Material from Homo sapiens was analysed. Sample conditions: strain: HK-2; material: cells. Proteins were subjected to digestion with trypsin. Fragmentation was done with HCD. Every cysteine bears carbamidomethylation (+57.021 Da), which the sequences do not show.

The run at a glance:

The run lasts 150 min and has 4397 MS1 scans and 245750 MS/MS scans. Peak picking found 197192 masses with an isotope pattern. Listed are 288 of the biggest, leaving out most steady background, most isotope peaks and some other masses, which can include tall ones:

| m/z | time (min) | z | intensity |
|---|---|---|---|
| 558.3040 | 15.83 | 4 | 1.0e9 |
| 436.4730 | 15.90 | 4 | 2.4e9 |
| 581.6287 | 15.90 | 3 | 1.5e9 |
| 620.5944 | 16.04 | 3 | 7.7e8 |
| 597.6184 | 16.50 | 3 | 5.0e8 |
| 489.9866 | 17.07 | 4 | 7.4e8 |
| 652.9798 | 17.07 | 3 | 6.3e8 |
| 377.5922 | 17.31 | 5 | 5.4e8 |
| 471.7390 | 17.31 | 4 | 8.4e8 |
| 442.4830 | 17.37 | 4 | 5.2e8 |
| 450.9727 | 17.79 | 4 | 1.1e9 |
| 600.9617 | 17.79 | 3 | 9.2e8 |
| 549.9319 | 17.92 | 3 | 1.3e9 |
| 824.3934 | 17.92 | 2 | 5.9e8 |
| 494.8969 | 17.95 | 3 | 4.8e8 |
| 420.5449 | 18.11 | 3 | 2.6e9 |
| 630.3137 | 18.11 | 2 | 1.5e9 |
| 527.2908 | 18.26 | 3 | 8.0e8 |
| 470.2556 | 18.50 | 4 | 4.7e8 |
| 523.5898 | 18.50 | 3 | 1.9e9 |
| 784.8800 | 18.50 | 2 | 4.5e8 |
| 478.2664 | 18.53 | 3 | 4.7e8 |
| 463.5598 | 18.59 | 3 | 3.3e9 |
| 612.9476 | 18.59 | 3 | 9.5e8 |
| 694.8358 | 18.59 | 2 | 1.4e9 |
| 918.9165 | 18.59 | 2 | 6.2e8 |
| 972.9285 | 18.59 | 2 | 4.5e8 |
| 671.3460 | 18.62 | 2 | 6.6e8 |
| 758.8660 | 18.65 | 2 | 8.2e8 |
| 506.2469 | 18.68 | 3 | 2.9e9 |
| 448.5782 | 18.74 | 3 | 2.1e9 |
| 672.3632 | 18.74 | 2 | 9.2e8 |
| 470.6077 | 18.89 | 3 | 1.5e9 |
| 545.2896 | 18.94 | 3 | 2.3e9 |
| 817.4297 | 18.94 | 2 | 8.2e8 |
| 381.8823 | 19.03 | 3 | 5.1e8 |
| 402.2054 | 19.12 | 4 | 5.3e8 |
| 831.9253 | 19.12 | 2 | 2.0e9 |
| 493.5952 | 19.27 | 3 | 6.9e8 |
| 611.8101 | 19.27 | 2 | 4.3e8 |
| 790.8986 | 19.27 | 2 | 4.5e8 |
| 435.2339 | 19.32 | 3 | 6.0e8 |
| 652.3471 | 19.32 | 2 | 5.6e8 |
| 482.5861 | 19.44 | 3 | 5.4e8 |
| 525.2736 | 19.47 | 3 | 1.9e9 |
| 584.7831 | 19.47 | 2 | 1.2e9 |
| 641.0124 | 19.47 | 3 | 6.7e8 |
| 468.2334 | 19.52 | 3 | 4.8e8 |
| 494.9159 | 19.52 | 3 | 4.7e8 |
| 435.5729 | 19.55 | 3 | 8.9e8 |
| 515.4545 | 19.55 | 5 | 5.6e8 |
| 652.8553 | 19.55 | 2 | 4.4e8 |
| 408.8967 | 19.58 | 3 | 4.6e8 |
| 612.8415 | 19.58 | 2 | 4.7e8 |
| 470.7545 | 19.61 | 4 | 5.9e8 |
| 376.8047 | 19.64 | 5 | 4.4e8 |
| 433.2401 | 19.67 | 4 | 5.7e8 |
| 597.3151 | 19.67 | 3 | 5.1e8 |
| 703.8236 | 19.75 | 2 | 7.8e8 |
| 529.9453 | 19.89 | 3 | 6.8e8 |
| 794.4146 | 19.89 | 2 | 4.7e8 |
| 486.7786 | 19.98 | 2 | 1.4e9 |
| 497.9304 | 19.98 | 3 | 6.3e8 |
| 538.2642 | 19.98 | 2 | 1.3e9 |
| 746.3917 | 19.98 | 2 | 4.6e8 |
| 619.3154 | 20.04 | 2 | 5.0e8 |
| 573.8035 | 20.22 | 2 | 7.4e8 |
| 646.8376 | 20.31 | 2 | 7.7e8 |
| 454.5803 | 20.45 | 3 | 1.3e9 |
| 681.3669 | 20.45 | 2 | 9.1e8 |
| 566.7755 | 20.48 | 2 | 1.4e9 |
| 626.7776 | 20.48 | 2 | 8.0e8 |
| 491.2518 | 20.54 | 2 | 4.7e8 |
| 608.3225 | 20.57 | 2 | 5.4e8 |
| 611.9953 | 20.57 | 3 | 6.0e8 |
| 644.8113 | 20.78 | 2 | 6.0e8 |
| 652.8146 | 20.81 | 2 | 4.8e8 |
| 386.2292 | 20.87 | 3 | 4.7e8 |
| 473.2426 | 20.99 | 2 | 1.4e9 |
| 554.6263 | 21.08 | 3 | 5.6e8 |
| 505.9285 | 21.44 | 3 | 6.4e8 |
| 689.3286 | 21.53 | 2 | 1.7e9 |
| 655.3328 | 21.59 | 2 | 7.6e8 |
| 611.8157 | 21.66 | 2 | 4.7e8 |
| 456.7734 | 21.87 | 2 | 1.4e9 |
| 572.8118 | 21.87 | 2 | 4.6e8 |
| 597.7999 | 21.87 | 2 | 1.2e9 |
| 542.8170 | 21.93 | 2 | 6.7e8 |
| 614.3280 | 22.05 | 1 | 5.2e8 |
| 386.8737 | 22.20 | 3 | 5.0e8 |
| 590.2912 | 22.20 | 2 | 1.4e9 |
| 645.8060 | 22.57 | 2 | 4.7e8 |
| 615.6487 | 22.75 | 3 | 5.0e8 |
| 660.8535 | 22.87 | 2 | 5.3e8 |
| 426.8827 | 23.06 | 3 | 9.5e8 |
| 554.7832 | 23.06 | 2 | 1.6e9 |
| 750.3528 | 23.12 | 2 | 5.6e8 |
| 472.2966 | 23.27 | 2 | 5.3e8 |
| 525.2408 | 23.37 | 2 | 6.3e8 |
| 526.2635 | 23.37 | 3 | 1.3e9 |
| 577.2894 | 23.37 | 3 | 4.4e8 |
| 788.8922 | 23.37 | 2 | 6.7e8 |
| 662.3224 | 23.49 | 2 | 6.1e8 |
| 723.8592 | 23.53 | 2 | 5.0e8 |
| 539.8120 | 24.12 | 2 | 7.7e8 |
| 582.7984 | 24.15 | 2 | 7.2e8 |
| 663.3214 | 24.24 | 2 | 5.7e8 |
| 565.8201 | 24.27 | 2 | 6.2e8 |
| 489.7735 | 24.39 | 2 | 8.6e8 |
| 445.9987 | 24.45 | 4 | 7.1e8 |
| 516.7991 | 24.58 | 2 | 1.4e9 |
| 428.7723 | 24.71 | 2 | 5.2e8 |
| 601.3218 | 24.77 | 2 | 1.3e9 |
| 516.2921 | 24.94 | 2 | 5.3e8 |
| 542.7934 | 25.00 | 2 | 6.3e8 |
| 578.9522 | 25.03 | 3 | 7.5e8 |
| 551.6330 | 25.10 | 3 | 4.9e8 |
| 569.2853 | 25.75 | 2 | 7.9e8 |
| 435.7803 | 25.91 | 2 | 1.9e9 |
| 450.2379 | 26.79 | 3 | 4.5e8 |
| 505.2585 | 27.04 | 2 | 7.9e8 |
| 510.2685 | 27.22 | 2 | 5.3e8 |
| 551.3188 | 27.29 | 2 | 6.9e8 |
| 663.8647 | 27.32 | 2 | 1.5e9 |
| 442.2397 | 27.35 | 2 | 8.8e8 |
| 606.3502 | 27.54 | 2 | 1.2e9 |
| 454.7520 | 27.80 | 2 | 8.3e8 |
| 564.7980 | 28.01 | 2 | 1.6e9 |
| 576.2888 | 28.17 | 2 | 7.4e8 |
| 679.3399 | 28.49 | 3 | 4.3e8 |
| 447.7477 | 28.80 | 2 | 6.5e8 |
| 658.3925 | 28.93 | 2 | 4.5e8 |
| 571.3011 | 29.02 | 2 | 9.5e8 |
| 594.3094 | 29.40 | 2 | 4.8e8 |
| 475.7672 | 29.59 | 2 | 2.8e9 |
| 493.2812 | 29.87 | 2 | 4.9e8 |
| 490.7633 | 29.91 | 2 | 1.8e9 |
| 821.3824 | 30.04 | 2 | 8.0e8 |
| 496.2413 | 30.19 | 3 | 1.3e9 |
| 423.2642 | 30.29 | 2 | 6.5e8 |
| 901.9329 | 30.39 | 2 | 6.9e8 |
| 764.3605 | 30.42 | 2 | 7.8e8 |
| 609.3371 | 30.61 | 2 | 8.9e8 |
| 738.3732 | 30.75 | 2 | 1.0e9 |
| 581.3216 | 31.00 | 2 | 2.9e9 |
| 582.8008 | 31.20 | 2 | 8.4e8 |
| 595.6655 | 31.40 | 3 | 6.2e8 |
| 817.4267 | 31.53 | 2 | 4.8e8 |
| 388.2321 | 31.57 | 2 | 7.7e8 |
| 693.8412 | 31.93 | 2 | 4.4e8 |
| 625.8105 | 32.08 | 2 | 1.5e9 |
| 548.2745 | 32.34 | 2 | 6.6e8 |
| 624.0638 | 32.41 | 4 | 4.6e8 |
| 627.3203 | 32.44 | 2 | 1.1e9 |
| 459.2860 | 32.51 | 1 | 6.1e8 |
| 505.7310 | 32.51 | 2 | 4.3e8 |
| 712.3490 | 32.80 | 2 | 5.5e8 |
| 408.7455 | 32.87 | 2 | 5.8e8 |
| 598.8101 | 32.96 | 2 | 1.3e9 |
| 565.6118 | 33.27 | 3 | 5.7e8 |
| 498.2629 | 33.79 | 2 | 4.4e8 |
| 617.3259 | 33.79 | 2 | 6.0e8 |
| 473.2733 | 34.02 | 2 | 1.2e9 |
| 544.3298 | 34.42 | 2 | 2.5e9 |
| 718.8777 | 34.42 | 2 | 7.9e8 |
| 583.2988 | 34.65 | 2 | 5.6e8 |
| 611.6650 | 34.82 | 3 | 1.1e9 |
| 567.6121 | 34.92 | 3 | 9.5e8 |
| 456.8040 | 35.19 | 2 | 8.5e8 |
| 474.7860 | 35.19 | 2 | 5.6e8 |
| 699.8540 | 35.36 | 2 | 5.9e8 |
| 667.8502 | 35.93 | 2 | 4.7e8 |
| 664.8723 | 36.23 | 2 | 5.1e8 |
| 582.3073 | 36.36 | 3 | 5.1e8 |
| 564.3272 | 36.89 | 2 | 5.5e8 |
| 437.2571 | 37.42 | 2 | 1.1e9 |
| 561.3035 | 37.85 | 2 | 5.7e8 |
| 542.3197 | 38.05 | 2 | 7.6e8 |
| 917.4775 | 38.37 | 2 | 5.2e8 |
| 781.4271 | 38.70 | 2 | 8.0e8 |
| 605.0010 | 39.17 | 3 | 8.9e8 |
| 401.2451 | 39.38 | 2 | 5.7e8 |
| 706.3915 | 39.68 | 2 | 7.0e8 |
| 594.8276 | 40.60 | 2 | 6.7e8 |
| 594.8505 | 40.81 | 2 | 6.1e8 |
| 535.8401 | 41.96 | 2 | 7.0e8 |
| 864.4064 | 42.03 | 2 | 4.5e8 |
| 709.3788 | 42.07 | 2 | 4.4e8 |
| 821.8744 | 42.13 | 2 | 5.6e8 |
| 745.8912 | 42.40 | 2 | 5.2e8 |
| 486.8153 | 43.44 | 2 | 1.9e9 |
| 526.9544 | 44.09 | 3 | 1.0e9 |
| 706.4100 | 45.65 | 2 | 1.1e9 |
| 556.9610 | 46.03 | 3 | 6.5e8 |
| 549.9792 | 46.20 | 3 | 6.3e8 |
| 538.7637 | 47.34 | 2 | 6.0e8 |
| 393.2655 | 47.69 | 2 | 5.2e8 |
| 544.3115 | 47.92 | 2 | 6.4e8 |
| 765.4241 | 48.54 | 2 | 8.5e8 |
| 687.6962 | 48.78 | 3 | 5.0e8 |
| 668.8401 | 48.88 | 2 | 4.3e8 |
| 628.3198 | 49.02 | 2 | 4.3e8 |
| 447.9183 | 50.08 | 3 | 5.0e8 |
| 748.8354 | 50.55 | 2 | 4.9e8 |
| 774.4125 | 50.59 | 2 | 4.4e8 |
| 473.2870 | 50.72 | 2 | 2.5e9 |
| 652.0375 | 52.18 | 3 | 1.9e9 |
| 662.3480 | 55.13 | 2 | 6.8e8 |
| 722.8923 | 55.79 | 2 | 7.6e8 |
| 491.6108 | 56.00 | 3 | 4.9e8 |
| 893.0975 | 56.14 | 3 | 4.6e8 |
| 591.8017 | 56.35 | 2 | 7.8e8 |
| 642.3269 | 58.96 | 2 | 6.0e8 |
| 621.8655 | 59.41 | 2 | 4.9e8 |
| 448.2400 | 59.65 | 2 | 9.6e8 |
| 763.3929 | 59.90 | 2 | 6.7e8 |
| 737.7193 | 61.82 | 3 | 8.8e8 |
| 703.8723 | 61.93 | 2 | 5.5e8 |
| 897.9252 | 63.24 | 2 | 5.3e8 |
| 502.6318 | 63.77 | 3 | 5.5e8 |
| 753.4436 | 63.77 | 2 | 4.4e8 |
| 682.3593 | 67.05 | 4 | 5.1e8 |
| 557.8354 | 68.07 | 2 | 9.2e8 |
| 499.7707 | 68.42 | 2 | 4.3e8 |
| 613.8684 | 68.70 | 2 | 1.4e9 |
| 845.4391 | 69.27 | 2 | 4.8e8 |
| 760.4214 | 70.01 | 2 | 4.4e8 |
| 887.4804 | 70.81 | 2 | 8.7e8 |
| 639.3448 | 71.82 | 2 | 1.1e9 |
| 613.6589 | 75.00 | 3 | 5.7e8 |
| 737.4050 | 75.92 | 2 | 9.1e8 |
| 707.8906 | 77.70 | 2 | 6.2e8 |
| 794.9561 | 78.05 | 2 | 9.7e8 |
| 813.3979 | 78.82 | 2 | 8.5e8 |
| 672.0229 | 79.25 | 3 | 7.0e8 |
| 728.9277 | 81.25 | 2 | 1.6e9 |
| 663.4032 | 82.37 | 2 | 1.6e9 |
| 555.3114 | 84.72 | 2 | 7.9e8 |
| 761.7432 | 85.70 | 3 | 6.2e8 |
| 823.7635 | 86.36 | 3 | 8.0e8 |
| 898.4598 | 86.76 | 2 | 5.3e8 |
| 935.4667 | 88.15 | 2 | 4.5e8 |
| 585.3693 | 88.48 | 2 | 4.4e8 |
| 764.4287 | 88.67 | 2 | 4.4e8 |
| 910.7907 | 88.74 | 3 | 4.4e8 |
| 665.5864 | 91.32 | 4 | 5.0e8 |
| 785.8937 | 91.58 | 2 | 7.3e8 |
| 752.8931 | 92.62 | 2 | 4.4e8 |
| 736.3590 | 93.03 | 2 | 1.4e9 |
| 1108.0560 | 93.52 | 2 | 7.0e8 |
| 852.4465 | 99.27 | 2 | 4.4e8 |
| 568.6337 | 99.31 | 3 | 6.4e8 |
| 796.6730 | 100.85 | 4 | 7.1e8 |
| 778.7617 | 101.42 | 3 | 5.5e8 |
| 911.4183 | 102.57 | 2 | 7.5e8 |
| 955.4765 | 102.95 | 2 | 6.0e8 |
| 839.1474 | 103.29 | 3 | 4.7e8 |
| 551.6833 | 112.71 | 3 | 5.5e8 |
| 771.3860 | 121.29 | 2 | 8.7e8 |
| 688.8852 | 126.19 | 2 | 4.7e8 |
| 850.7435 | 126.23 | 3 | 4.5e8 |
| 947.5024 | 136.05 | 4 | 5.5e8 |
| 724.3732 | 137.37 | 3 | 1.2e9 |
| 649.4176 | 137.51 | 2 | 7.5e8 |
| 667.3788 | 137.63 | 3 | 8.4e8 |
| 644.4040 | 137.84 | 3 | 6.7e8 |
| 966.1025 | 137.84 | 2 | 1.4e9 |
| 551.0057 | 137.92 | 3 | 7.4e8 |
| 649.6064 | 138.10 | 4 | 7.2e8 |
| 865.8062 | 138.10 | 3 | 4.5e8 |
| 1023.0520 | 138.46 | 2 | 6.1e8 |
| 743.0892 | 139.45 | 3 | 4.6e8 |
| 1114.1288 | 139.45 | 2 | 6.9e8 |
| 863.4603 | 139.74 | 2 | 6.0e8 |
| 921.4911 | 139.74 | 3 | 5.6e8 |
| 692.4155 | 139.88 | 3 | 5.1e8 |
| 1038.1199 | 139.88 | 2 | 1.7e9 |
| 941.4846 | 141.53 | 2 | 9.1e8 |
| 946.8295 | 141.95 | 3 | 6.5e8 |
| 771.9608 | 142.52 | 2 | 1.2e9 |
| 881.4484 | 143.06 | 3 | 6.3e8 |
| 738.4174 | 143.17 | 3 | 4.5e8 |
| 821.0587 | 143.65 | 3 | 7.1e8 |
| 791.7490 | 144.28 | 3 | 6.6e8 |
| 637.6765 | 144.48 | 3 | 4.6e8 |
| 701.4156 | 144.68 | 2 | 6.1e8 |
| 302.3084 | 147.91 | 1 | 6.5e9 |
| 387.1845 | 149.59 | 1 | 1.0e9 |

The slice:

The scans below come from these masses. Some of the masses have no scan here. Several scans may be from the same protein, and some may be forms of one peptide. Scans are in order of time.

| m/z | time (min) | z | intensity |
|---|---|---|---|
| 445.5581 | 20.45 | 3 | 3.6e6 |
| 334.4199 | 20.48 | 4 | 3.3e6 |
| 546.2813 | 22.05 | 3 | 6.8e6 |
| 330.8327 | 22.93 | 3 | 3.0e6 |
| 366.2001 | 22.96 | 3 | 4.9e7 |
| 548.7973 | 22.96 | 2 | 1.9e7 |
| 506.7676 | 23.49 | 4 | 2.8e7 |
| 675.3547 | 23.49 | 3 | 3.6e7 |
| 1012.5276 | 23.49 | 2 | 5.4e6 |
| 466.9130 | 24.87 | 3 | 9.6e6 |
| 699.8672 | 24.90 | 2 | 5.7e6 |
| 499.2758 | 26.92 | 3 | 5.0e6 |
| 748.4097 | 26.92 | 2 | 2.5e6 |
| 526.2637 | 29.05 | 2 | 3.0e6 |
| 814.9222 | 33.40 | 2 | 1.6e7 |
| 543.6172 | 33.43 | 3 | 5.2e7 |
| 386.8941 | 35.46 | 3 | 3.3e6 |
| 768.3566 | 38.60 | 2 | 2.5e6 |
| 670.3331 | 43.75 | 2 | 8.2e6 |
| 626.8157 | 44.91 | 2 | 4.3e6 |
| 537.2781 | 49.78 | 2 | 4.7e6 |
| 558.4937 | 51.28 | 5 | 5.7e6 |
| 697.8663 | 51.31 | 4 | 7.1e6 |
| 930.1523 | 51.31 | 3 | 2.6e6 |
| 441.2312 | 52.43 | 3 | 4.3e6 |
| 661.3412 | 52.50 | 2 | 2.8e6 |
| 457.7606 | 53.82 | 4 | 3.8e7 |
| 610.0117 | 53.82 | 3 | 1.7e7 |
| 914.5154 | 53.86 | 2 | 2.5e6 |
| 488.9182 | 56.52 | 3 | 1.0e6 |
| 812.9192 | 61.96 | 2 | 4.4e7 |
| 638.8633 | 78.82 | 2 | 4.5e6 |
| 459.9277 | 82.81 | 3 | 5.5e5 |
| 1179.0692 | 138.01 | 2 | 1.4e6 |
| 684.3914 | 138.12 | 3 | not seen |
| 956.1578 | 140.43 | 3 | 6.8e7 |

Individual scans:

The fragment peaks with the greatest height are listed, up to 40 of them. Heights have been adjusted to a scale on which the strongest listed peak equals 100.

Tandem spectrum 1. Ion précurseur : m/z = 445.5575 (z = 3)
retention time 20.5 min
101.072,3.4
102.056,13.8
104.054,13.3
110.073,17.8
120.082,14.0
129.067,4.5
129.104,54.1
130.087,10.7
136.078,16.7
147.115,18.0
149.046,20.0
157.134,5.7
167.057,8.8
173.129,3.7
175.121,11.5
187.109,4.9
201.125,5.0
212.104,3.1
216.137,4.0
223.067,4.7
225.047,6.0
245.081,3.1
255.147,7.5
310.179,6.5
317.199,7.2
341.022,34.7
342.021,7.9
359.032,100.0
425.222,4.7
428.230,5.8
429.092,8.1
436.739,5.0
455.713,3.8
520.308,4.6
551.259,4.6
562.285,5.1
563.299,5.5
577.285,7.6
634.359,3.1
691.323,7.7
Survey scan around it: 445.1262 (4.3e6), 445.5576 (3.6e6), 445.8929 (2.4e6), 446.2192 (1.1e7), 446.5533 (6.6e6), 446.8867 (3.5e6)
Fragment assignments:
147.115 y1 +K
425.222 y3 +FM
562.285 y4 +H
691.323 y5 +E
216.137 b2 +SK
455.713 b8^2
129.104 y1-18
130.087 y1-17
551.259 y9-18^2
102.056 imm(E)
104.054 imm(M)
110.073 imm(H)
120.082 imm(F)
Likeliest peptide: SKEDAIEHFMK
Est. probability: 99%
Other contenders: n/a

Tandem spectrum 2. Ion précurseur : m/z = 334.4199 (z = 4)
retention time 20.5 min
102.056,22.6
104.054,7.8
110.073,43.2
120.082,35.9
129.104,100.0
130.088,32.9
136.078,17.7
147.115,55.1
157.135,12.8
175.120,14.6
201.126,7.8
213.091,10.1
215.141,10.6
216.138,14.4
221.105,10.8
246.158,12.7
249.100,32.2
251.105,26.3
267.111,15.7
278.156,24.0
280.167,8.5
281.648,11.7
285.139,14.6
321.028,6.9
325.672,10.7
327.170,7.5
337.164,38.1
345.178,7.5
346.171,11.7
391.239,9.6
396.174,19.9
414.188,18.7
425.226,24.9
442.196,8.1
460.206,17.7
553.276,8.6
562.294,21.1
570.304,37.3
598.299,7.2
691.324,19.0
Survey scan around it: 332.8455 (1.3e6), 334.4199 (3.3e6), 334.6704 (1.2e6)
The same neutral mass as scan 1, at another charge and at about the same time. Shared peaks include scan 1's b2, y1, y3, y4 and y5.
Fragment assignments:
147.115 y1 +K
278.156 y2 +M
425.226 y3 +F
562.294 y4 +H
281.648 y4^2
691.324 y5 +E
346.171 y5^2
216.138 b2 +SK
345.178 b3 +E
460.206 b4 +D
129.104 y1-18
130.088 y1-17
337.164 y5-18^2
327.170 b3-18
442.196 b4-18
249.100 EH-18 internal
267.111 EH internal
285.139 HF internal
102.056 imm(E)
104.054 imm(M)
110.073 imm(H)
120.082 imm(F)
Likeliest peptide: SKEDAIEHFMK
Est. probability: 99%
Other contenders: n/a

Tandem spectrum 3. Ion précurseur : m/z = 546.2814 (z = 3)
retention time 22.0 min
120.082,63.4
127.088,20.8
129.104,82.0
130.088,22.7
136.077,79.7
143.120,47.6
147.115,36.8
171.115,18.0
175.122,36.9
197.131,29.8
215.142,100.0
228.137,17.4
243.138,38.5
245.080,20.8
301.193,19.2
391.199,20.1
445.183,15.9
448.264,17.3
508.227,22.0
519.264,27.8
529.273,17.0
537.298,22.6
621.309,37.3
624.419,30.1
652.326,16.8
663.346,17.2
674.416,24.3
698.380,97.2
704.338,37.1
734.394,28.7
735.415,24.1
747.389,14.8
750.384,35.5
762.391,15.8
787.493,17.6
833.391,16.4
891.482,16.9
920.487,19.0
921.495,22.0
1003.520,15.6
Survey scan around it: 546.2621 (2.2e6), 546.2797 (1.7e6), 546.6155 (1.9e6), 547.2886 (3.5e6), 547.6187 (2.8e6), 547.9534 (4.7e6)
Fragment assignments:
147.115 y1 +K
1003.520 y9
243.138 b2 +LE
129.104 y1-18
130.088 y1-17
215.142 a2
136.077 imm(Y)
Likeliest peptide: LEIDYGQDEEAVKK
Est. probability: 50%
Other contenders: n/a

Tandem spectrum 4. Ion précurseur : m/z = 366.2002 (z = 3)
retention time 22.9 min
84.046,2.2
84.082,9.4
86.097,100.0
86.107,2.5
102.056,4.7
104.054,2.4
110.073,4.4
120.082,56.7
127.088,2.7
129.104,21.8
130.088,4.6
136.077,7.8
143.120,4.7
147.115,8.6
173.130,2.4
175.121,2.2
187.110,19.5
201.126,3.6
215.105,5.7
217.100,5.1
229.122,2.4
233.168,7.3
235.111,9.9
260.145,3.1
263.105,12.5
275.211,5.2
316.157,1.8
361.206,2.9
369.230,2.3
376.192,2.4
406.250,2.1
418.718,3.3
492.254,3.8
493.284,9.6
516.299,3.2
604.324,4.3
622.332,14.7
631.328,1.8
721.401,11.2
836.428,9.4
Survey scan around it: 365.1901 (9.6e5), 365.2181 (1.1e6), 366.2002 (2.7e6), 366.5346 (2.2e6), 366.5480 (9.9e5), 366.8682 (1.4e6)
Fragment assignments:
147.115 y1 +K
275.211 y2 +K
406.250 y3 +M
493.284 y4 +S
622.332 y5 +E
721.401 y6 +V
361.206 y6^2
836.428 y7 +D
418.718 y7^2
492.254 y8^2 +F
376.192 b3 +IFD
129.104 y1-18
130.088 y1-17
604.324 y5-18
233.168 a2
187.110 DV-28 internal
201.126 VE-28 internal
215.105 DV internal
229.122 VE internal
235.111 FD-28 internal
260.145 MK internal
263.105 FD internal
316.157 VES internal
84.046 imm(E-18)
84.082 imm(K-17)
86.097 imm(L/I)
102.056 imm(E)
104.054 imm(M)
120.082 imm(F)
Likeliest peptide: IFDVESMKK
Est. probability: 99%
Other contenders: n/a

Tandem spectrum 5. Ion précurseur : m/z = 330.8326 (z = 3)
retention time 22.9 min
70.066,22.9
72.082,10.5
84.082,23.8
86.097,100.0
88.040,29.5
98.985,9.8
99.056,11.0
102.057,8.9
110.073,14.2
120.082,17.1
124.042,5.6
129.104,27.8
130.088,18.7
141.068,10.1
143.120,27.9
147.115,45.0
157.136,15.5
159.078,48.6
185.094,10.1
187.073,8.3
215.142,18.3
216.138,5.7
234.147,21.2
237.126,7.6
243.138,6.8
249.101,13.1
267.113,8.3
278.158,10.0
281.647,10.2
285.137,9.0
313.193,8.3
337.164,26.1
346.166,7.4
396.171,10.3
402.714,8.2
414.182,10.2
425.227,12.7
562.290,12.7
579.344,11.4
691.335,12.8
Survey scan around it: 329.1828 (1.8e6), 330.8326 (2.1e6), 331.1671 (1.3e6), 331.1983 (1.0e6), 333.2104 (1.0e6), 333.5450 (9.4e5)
Against scan 2, the neutral mass is about 344.17 Da lighter. The peaks in common include that scan's y1, y2, y3, y4, y4^2, y5 and y5^2.
Fragment assignments:
147.115 y1 +K
278.158 y2 +M
425.227 y3 +F
562.290 y4 +H
281.647 y4^2
691.335 y5 +E
346.166 y5^2
402.714 y6^2 +I
187.073 b2 +DA
129.104 y1-18
130.088 y1-17
337.164 y5-18^2
88.040 a1
159.078 a2
215.142 IE-28 internal
243.138 IE internal
249.101 EH-18 internal
267.113 EH internal
285.137 HF internal
396.171 EHF-18 internal
414.182 EHF internal
84.082 imm(K-17)
86.097 imm(L/I)
102.057 imm(E)
110.073 imm(H)
120.082 imm(F)
Likeliest peptide: DAIEHFMK
Est. probability: 99%
Other contenders: n/a

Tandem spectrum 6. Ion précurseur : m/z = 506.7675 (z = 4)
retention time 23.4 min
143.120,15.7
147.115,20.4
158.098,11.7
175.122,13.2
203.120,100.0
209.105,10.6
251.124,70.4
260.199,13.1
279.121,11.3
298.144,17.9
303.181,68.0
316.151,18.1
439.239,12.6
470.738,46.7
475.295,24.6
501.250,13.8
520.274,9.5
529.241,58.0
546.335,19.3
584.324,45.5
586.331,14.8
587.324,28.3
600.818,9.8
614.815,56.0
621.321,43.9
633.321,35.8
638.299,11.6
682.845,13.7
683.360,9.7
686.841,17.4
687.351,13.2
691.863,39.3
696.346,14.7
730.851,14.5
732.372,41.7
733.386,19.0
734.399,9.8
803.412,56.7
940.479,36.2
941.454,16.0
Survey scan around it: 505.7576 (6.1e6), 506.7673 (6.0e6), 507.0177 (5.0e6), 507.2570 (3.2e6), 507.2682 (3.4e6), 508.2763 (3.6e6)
Fragment assignments:
147.115 y1 +K
260.199 y2 +L
475.295 y4 +SQ
546.335 y5 +A
691.863 y12^2
529.241 b4
614.815 b10^2
696.346 b11^2 +Y
683.360 y12-17^2
687.351 b11-18^2
730.851 b12-18^2
501.250 a4
Likeliest peptide: NREELGFRPEYSASQLK
Est. probability: 99%
Other contenders: n/a

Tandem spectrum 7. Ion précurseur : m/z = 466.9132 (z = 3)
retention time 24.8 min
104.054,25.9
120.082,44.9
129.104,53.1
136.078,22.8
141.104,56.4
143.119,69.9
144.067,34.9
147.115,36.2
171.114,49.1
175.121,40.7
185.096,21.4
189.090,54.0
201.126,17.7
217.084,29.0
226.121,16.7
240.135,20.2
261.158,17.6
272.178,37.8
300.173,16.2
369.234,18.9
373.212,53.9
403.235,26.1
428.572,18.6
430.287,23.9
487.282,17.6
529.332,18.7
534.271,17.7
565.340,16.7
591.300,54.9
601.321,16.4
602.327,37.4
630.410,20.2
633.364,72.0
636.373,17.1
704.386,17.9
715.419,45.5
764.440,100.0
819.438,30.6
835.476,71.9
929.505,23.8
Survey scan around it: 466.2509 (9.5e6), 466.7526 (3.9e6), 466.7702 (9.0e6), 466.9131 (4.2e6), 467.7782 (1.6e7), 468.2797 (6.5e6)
Fragment assignments:
175.121 y1 +R
403.235 y3 +ID
534.271 y4 +M
591.300 y5 +G
704.386 y6 +L
929.505 y8 +PQ
428.572 y11^3 +PEK
185.096 a2
104.054 imm(M)
Likeliest peptide: DPEKPQLGMIDR
Est. probability: 90%
Other contenders: n/a

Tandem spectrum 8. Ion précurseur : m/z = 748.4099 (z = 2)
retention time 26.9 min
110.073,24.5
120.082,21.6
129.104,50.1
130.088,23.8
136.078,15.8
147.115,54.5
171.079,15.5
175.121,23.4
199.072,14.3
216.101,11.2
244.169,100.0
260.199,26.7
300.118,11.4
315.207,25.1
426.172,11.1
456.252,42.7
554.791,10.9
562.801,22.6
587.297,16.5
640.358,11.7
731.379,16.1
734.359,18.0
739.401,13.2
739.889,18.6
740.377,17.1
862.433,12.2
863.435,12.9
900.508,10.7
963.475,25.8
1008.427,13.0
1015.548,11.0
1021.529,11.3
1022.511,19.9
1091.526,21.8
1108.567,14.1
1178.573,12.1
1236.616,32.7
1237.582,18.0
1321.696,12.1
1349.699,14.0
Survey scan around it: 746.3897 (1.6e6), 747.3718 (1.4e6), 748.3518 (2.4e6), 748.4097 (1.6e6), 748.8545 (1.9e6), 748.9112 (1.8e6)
Fragment assignments:
147.115 y1 +K
260.199 y2 +L
1021.529 b9
1236.616 b11 +SQ
1349.699 b12 +L
129.104 y1-18
130.088 y1-17
1091.526 b10-17
1321.696 a12
739.401 prec-18^2
739.889 prec-17^2
120.082 imm(F)
136.078 imm(Y)
Likeliest peptide: LGFRPEYSASQLK
Est. probability: 90%
Other contenders: n/a

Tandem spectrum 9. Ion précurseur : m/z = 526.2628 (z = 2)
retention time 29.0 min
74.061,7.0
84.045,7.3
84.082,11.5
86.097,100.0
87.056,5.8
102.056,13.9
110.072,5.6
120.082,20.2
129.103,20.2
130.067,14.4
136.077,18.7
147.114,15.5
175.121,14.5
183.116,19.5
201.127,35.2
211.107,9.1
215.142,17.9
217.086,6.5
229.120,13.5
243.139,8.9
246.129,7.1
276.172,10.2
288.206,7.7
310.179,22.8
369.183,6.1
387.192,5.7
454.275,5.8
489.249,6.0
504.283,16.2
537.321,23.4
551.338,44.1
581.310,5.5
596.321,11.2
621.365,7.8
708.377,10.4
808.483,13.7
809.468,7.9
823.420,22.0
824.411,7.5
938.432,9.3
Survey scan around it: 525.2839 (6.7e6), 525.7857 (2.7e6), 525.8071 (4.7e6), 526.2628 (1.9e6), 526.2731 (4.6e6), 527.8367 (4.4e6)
Fragment assignments:
175.121 y1 +R
288.206 y2 +L
504.283 y4 +SE
708.377 y6 +GF
229.120 b2 +EV
102.056 a1
201.127 a2
84.045 imm(E-18)
86.097 imm(L/I)
120.082 imm(F)
Likeliest peptide: EVDGFSELR
Est. probability: 80%
Other contenders: n/a

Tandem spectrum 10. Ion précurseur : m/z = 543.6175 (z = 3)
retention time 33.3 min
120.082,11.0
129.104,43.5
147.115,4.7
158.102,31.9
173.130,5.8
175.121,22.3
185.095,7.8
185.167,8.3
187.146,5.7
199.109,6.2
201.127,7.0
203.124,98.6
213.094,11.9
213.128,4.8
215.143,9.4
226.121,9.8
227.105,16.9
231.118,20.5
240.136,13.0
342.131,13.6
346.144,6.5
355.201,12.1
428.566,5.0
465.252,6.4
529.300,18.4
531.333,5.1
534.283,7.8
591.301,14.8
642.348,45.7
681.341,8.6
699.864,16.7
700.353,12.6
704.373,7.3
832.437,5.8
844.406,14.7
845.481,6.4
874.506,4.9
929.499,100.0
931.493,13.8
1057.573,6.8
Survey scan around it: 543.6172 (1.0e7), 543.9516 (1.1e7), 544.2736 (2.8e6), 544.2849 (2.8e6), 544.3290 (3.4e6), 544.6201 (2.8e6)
Relative to scan 7, this peptide measures about 230.11 Da heavier. Recurring here: that scan's y1, y4, y5, y6, y8 and y11^3.
Fragment assignments:
175.121 y1 +R
534.283 y4 +MID
591.301 y5 +G
704.373 y6 +L
832.437 y7 +Q
929.499 y8 +P
465.252 y8^2
1057.573 y9 +K
529.300 y9^2
642.348 y11^2 +PE
428.566 y11^3
699.864 y12^2 +D
231.118 b2 +MV
346.144 b3 +D
700.353 b6 +PEK
203.124 a2
199.109 PE-28 internal
226.121 PQ internal
227.105 PE internal
342.131 DPE internal
355.201 PEK internal
Likeliest peptide: MVDPEKPQLGMIDR
Est. probability: 99%
Other contenders: n/a

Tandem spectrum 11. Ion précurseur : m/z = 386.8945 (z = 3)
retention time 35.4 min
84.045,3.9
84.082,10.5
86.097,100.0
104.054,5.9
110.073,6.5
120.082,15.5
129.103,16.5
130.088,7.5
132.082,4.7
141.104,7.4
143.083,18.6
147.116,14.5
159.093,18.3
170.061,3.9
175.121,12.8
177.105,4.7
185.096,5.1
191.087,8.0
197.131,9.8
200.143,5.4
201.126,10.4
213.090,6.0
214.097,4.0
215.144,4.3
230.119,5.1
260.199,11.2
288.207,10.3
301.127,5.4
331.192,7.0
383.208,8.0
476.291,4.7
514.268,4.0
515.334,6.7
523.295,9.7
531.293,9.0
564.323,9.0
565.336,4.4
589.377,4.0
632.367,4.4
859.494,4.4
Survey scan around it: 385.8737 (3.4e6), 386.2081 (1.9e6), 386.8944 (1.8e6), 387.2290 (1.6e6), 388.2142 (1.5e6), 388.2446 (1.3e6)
Fragment assignments:
260.199 y2 +LK
632.367 y5 +KDE
859.494 y7 +NI
523.295 y8^2 +W
129.103 y1-18
130.088 y1-17
84.045 imm(E-18)
84.082 imm(K-17)
86.097 imm(L/I)
159.093 imm(W)
Likeliest peptide: IWNIKDELK
Est. probability: 75%
Other contenders: n/a

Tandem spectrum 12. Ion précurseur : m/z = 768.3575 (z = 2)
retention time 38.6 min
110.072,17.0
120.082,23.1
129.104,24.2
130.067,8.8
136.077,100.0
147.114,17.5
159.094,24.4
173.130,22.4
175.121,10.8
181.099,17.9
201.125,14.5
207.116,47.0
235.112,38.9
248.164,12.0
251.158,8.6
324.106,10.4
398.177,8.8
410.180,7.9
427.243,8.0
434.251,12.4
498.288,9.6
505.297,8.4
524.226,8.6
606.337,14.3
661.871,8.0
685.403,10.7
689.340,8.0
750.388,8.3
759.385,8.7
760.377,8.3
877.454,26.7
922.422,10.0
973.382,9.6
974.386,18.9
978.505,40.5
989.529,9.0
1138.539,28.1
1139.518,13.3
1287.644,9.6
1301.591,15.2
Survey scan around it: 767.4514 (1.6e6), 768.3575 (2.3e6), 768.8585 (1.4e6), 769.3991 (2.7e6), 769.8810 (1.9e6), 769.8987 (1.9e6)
Fragment assignments:
147.114 y1 +K
248.164 y2 +T
434.251 y3 +W
606.337 y5 +TA
877.454 y8 +GDV
978.505 y9 +T
1138.539 y10 +C
1301.591 y11 +Y
235.112 b2 +AY
398.177 b3 +Y
129.104 y1-18
207.116 a2
173.130 VT-28 internal
201.125 VT internal
324.106 YC internal
136.077 imm(Y)
159.094 imm(W)
Likeliest peptide: AYYCTGDVTAWTK
Est. probability: 99%
Other contenders: n/a

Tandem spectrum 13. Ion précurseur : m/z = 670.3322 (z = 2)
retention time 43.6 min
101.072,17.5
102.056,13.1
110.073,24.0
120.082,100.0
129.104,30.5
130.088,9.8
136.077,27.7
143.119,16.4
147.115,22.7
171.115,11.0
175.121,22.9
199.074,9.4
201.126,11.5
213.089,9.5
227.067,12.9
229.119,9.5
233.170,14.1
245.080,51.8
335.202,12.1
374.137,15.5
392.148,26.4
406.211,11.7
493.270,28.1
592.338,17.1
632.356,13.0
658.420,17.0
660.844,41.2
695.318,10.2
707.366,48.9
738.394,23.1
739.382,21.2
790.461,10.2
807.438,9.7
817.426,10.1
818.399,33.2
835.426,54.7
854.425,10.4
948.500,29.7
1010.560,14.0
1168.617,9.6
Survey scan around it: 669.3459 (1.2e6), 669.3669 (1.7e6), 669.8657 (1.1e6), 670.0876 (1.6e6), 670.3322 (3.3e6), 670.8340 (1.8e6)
Fragment assignments:
147.115 y1 +K
493.270 y5
592.338 y6 +V
707.366 y7 +D
835.426 y8 +Q
245.080 b2 +ED
392.148 b3 +F
129.104 y1-18
130.088 y1-17
818.399 y8-17
227.067 b2-18
374.137 b3-18
102.056 a1
101.072 imm(Q)
120.082 imm(F)
Likeliest peptide: EDFLQDVSASTK
Est. probability: 99%
Other contenders: n/a

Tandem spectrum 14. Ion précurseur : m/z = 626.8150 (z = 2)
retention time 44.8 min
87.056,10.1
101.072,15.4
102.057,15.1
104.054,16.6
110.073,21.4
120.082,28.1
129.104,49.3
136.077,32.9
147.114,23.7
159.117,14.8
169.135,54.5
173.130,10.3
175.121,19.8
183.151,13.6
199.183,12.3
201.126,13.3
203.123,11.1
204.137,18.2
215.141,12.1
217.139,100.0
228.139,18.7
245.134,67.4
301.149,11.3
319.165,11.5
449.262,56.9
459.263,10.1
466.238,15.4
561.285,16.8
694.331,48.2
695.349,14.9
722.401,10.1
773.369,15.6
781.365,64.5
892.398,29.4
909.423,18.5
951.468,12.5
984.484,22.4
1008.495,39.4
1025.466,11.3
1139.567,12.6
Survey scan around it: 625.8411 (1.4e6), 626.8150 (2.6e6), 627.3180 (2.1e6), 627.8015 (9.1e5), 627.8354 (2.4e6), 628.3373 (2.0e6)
Fragment assignments:
147.114 y1 +K
204.137 y2 +G
319.165 y3 +D
466.238 y4 +F
694.331 y6 +PM
781.365 y7 +S
909.423 y8 +Q
1008.495 y9 +V
245.134 b2 +IM
129.104 y1-18
892.398 y8-17
217.139 a2
228.139 VQ internal
101.072 imm(Q)
104.054 imm(M)
120.082 imm(F)
Likeliest peptide: IMVQSPMFDGK
Est. probability: 99%
Other contenders: n/a

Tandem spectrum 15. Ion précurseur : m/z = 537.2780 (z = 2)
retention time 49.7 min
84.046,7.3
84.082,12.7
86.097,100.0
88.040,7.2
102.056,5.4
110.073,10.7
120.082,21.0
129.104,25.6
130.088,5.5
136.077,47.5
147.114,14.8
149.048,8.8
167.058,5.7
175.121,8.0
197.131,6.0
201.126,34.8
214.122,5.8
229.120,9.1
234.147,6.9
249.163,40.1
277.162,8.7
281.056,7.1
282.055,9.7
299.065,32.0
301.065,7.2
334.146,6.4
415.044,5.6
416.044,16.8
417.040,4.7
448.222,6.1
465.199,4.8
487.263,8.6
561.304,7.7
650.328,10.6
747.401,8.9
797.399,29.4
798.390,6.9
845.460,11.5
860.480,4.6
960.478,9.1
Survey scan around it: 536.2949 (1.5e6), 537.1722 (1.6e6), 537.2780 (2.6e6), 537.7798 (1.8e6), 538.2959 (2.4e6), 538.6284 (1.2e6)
Fragment assignments:
147.114 y1 +K
234.147 y2 +S
650.328 y6
797.399 y7 +F
129.104 y1-18
130.088 y1-17
249.163 a2
84.082 imm(K-17)
86.097 imm(L/I)
88.040 imm(D)
120.082 imm(F)
136.077 imm(Y)
Likeliest peptide: IYFADMVSK
Est. probability: 60%
Other contenders: n/a

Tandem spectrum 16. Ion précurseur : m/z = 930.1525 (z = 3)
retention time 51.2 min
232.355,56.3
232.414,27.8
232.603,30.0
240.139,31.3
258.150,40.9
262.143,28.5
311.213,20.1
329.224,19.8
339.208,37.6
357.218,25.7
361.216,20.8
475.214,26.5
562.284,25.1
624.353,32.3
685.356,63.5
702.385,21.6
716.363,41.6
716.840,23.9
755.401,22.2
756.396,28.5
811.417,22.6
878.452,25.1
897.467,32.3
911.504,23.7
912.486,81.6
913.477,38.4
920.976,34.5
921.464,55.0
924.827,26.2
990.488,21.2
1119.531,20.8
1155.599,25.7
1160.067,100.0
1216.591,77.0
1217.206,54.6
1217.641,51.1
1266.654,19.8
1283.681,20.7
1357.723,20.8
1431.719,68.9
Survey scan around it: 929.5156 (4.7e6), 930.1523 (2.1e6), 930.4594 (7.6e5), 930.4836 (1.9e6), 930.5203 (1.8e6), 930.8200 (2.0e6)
Fragment assignments:
562.284 y4
990.488 y8
1119.531 y9 +E
1431.719 y12 +PSK
716.363 y12^2
1160.067 y20^2
1216.591 y21^2 +I
258.150 b3 +VGT
357.218 b4 +V
1357.723 b13
240.139 b3-18
339.208 b4-18
329.224 a4
Likeliest peptide: VGTVIGSNKLEQMPSKEDAIEHFMK
Est. probability: 90%
Other contenders: n/a

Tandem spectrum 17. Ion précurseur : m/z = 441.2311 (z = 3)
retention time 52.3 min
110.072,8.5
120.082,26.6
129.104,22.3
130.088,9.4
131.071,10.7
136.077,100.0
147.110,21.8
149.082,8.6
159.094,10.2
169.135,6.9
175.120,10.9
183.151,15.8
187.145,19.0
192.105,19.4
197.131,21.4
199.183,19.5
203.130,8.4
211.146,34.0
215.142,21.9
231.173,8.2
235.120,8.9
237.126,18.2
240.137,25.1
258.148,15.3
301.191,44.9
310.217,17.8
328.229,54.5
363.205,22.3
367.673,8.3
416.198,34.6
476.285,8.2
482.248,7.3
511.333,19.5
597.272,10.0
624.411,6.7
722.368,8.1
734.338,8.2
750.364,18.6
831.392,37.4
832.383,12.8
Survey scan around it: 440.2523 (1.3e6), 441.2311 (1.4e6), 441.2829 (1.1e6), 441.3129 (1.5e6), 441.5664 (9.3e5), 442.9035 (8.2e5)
Fragment assignments:
147.110 y1 +K
482.248 y4 +FGM
597.272 y5 +D
734.338 y6 +H
367.673 y6^2
831.392 y7 +P
416.198 y7^2
363.205 b6^2
129.104 y1-18
130.088 y1-17
237.126 a2
110.072 imm(H)
120.082 imm(F)
136.077 imm(Y)
Likeliest peptide: YTLIPHDFGMK
Est. probability: 99%
Other contenders: n/a

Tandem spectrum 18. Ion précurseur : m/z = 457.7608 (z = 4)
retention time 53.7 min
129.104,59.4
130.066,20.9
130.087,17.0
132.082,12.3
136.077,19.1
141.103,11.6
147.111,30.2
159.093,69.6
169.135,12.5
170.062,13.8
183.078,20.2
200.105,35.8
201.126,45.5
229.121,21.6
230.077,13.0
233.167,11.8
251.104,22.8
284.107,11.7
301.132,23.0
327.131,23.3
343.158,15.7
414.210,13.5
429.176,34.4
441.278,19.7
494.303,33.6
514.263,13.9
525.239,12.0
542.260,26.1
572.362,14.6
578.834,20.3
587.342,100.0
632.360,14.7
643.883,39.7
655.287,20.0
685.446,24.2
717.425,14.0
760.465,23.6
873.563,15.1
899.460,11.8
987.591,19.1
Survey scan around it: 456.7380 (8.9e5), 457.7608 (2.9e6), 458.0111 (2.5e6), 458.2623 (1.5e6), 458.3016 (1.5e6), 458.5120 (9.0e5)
Fragment assignments:
147.111 y1 +K
632.360 y5
760.465 y6 +K
987.591 y8 +NI
494.303 y8^2
587.342 y9^2 +W
643.883 y10^2 +I
200.105 b2 +AQ
429.176 b4 +ND
542.260 b5 +L
129.104 y1-18
130.087 y1-17
578.834 y9-17^2
183.078 b2-17
525.239 b5-17
514.263 a5
201.126 DL-28 internal
229.121 DL internal
230.077 ND internal
301.132 WN internal
159.093 imm(W)
Likeliest peptide: AQNDLIWNIKDELKK
Est. probability: 99%
Other contenders: n/a

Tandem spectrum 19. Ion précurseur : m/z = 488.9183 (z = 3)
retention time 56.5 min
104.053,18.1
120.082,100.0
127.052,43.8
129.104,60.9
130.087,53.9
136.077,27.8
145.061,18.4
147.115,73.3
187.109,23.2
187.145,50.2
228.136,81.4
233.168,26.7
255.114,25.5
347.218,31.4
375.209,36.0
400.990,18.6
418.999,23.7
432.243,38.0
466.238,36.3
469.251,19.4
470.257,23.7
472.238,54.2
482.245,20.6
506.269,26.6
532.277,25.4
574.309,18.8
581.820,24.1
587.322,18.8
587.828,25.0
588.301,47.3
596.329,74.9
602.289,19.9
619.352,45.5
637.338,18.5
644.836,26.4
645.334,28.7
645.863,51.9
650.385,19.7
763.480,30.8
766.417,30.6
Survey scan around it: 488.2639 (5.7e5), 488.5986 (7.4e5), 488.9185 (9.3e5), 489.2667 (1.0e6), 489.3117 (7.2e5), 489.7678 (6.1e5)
Fragment assignments:
147.115 y1 +K
482.245 y4 +MFG
466.238 b5
129.104 y1-18
130.087 y1-17
187.109 y2-17
104.053 imm(M)
120.082 imm(F)
136.077 imm(Y)
Likeliest peptide: APPEAPVTGYMFGK
Est. probability: 55%
Other contenders: n/a

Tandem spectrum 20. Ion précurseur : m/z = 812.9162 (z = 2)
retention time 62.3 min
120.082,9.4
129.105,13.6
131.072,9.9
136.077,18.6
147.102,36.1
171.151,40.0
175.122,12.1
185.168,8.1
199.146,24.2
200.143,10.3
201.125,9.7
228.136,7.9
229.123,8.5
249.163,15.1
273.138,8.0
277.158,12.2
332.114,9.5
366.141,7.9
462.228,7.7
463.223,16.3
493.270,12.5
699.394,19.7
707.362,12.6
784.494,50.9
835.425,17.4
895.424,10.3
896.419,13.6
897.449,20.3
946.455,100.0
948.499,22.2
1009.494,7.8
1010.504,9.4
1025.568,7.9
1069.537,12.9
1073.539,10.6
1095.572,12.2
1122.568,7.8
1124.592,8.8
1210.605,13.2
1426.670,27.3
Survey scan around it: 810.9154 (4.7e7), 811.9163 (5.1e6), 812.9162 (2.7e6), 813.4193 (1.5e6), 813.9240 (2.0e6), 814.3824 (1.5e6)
Compared with scan 13, this peptide measures about 285.17 Da heavier. Recurring here: scan 13's y5, y7 and y8.
Fragment assignments:
493.270 y5
707.362 y7 +DV
835.425 y8 +Q
948.499 y9 +L
1095.572 y10 +F
1210.605 y11 +D
1426.670 y13 +SE
199.146 b2 +VV
129.105 y1-18
171.151 a2
332.114 SED internal
120.082 imm(F)
Likeliest peptide: VVSEDFLQDVSASTK
Est. probability: 99%
Other contenders: n/a

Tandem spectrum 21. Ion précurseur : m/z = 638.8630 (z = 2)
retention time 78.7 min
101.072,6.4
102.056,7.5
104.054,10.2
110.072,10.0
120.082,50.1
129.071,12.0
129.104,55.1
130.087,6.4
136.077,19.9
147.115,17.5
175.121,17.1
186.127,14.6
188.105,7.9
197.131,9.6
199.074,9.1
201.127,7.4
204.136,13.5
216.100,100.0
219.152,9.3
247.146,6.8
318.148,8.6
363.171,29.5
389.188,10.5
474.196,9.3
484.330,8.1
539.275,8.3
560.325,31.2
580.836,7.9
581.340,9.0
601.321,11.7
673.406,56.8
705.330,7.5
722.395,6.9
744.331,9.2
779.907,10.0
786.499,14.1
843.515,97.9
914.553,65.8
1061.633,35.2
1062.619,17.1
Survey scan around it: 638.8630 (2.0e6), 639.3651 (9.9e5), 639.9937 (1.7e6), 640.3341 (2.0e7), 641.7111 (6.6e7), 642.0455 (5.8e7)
Fragment assignments:
175.121 y1 +R
560.325 y5
673.406 y6 +L
786.499 y7 +I
843.515 y8 +G
914.553 y9 +A
216.100 b2 +TN
363.171 b3 +F
199.074 b2-17
188.105 a2
201.127 LS internal
101.072 imm(Q)
120.082 imm(F)
Likeliest peptide: TNFAGILSQGLR
Est. probability: 99%
Other contenders: n/a

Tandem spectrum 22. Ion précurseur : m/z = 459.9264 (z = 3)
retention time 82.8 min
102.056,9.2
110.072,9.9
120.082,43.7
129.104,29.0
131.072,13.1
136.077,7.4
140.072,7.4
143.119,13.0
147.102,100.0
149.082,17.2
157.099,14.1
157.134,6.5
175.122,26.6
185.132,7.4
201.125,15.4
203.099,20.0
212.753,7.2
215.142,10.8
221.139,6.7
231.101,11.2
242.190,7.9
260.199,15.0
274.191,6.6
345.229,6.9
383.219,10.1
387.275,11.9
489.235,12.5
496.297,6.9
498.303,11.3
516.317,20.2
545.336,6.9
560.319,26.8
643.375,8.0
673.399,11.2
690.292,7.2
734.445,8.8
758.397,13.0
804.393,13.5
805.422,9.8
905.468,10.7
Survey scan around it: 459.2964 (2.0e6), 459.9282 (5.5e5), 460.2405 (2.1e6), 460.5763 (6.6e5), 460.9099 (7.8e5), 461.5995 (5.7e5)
Relative to scan 21, the neutral mass is about 101.05 Da heavier. Recurring here: scan 21's y1, y5 and y6.
Fragment assignments:
175.122 y1 +R
345.229 y3 +GL
560.319 y5 +SQ
673.399 y6 +L
203.099 b2 +TT
905.468 b9
120.082 imm(F)
Likeliest peptide: TTNFAGILSQGLR
Est. probability: 99%
Other contenders: n/a

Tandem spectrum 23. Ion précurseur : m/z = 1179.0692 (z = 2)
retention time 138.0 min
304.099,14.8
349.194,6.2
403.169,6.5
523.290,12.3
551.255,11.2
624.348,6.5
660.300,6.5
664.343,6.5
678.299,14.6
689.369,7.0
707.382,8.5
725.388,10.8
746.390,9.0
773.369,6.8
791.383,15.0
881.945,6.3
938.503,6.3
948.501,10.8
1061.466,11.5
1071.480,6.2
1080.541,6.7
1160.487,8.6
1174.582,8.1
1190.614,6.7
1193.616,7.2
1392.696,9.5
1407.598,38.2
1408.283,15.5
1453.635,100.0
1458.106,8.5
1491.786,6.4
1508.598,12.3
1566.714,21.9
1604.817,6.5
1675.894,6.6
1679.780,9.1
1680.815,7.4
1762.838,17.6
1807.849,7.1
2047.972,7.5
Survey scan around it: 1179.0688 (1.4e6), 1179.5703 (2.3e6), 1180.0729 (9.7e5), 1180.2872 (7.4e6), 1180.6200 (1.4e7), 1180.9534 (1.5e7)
Fragment assignments:
1453.635 y12
1566.714 y13 +L
1679.780 y14 +L
1807.849 y16 +GA
304.099 b3 +DGM
403.169 b4 +V
678.299 b7 +FGA
791.383 b8 +L
773.369 b8-18
Likeliest peptide: DGMVFGALLPCEECSGQLVFK
Est. probability: 90%
Other contenders: n/a

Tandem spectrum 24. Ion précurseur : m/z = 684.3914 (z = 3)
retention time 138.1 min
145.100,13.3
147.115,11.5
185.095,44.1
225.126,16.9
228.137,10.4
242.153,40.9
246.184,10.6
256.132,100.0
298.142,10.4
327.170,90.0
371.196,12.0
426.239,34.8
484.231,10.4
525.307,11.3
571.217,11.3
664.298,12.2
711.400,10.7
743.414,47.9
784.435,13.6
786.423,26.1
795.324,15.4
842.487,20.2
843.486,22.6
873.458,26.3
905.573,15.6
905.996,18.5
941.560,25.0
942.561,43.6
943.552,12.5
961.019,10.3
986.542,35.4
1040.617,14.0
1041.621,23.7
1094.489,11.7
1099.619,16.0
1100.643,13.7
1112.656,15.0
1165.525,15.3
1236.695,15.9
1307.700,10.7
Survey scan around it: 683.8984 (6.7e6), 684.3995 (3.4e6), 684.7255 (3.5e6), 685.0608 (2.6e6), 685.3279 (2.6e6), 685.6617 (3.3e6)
Fragment assignments:
147.115 y1 +K
246.184 y2 +V
786.423 y7
873.458 y8 +S
986.542 y9 +L
1099.619 y10 +I
1236.695 y11 +H
242.153 b2 +LQ
371.196 b3 +E
961.019 y17-17^2
225.126 b2-17
Likeliest peptide: LQELFLAHILSPWGAEVK
Est. probability: 99%
Other contenders: n/a

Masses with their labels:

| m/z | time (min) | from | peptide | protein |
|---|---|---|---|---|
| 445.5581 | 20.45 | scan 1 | SKEDAIEHFMK | PARP1 |
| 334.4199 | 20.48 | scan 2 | SKEDAIEHFMK | PARP1 |
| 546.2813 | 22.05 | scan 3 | LEIDYGQDEEAVKK (only a guess) | PARP1, if the peptide is right |
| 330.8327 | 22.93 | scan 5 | DAIEHFMK | PARP1 |
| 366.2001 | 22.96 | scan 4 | IFDVESMKK | PARP1 |
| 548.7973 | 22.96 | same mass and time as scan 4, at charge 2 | IFDVESMKK | PARP1 |
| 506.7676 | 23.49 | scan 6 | NREELGFRPEYSASQLK | PARP1 |
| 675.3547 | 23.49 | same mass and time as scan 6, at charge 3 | NREELGFRPEYSASQLK | PARP1 |
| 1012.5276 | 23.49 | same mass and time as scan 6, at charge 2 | NREELGFRPEYSASQLK | PARP1 |
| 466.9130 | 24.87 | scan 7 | DPEKPQLGMIDR | PARP1 |
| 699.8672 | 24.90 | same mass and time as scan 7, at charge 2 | DPEKPQLGMIDR | PARP1 |
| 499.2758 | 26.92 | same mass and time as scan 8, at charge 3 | LGFRPEYSASQLK | PARP1 |
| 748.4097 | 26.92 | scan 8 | LGFRPEYSASQLK | PARP1 |
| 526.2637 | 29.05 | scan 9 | EVDGFSELR (uncertain) | PARP1, if the peptide is right |
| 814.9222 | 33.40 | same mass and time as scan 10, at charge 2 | MVDPEKPQLGMIDR | PARP1 |
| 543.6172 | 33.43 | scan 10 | MVDPEKPQLGMIDR | PARP1 |
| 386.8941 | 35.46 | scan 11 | IWNIKDELK (uncertain) | PARP1, if the peptide is right |
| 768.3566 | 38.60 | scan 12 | AYYCTGDVTAWTK | PARP1 |
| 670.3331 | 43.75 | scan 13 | EDFLQDVSASTK | PARP1 |
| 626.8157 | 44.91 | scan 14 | IMVQSPMFDGK | PARP1 |
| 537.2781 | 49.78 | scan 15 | IYFADMVSK (uncertain) | PARP1, if the peptide is right |
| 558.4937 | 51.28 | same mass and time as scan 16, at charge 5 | VGTVIGSNKLEQMPSKEDAIEHFMK | PARP1 |
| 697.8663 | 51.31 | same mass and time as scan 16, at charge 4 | VGTVIGSNKLEQMPSKEDAIEHFMK | PARP1 |
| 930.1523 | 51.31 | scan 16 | VGTVIGSNKLEQMPSKEDAIEHFMK | PARP1 |
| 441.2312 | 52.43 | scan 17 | YTLIPHDFGMK | PARP1 |
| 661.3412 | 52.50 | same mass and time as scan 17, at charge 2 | YTLIPHDFGMK | PARP1 |
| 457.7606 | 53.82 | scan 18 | AQNDLIWNIKDELKK | PARP1 |
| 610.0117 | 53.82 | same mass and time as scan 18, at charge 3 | AQNDLIWNIKDELKK | PARP1 |
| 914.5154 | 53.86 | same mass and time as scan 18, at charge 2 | AQNDLIWNIKDELKK | PARP1 |
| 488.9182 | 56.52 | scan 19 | APPEAPVTGYMFGK (uncertain) | PARP1, if the peptide is right |
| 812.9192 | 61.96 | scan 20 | VVSEDFLQDVSASTK | PARP1 |
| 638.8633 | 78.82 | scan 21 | TNFAGILSQGLR | PARP1 |
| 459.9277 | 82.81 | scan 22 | TTNFAGILSQGLR | PARP1 |
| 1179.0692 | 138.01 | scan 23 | DGMVFGALLPCEECSGQLVFK | PARP1 |
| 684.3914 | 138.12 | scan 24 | LQELFLAHILSPWGAEVK | PARP1 |
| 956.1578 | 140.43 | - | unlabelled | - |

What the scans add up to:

- Scans 1, 2, 4, 5, 6, 7, 8, 10, 12, 13, 14, 16, 17, 18, 20, 21, 22, 23 and 24: 18 peptides of Poly [ADP-ribose] polymerase 1 (PARP1, P09874). These scans cover residues 37-47, 143-156, 166-182, 240-254, 285-305, 308-320, 453-467, 469-486, 592-616, 676-684, 737-747 and 866-878 of its 1014 residues. Scans 3, 9, 11, 15 and 19 may belong here too.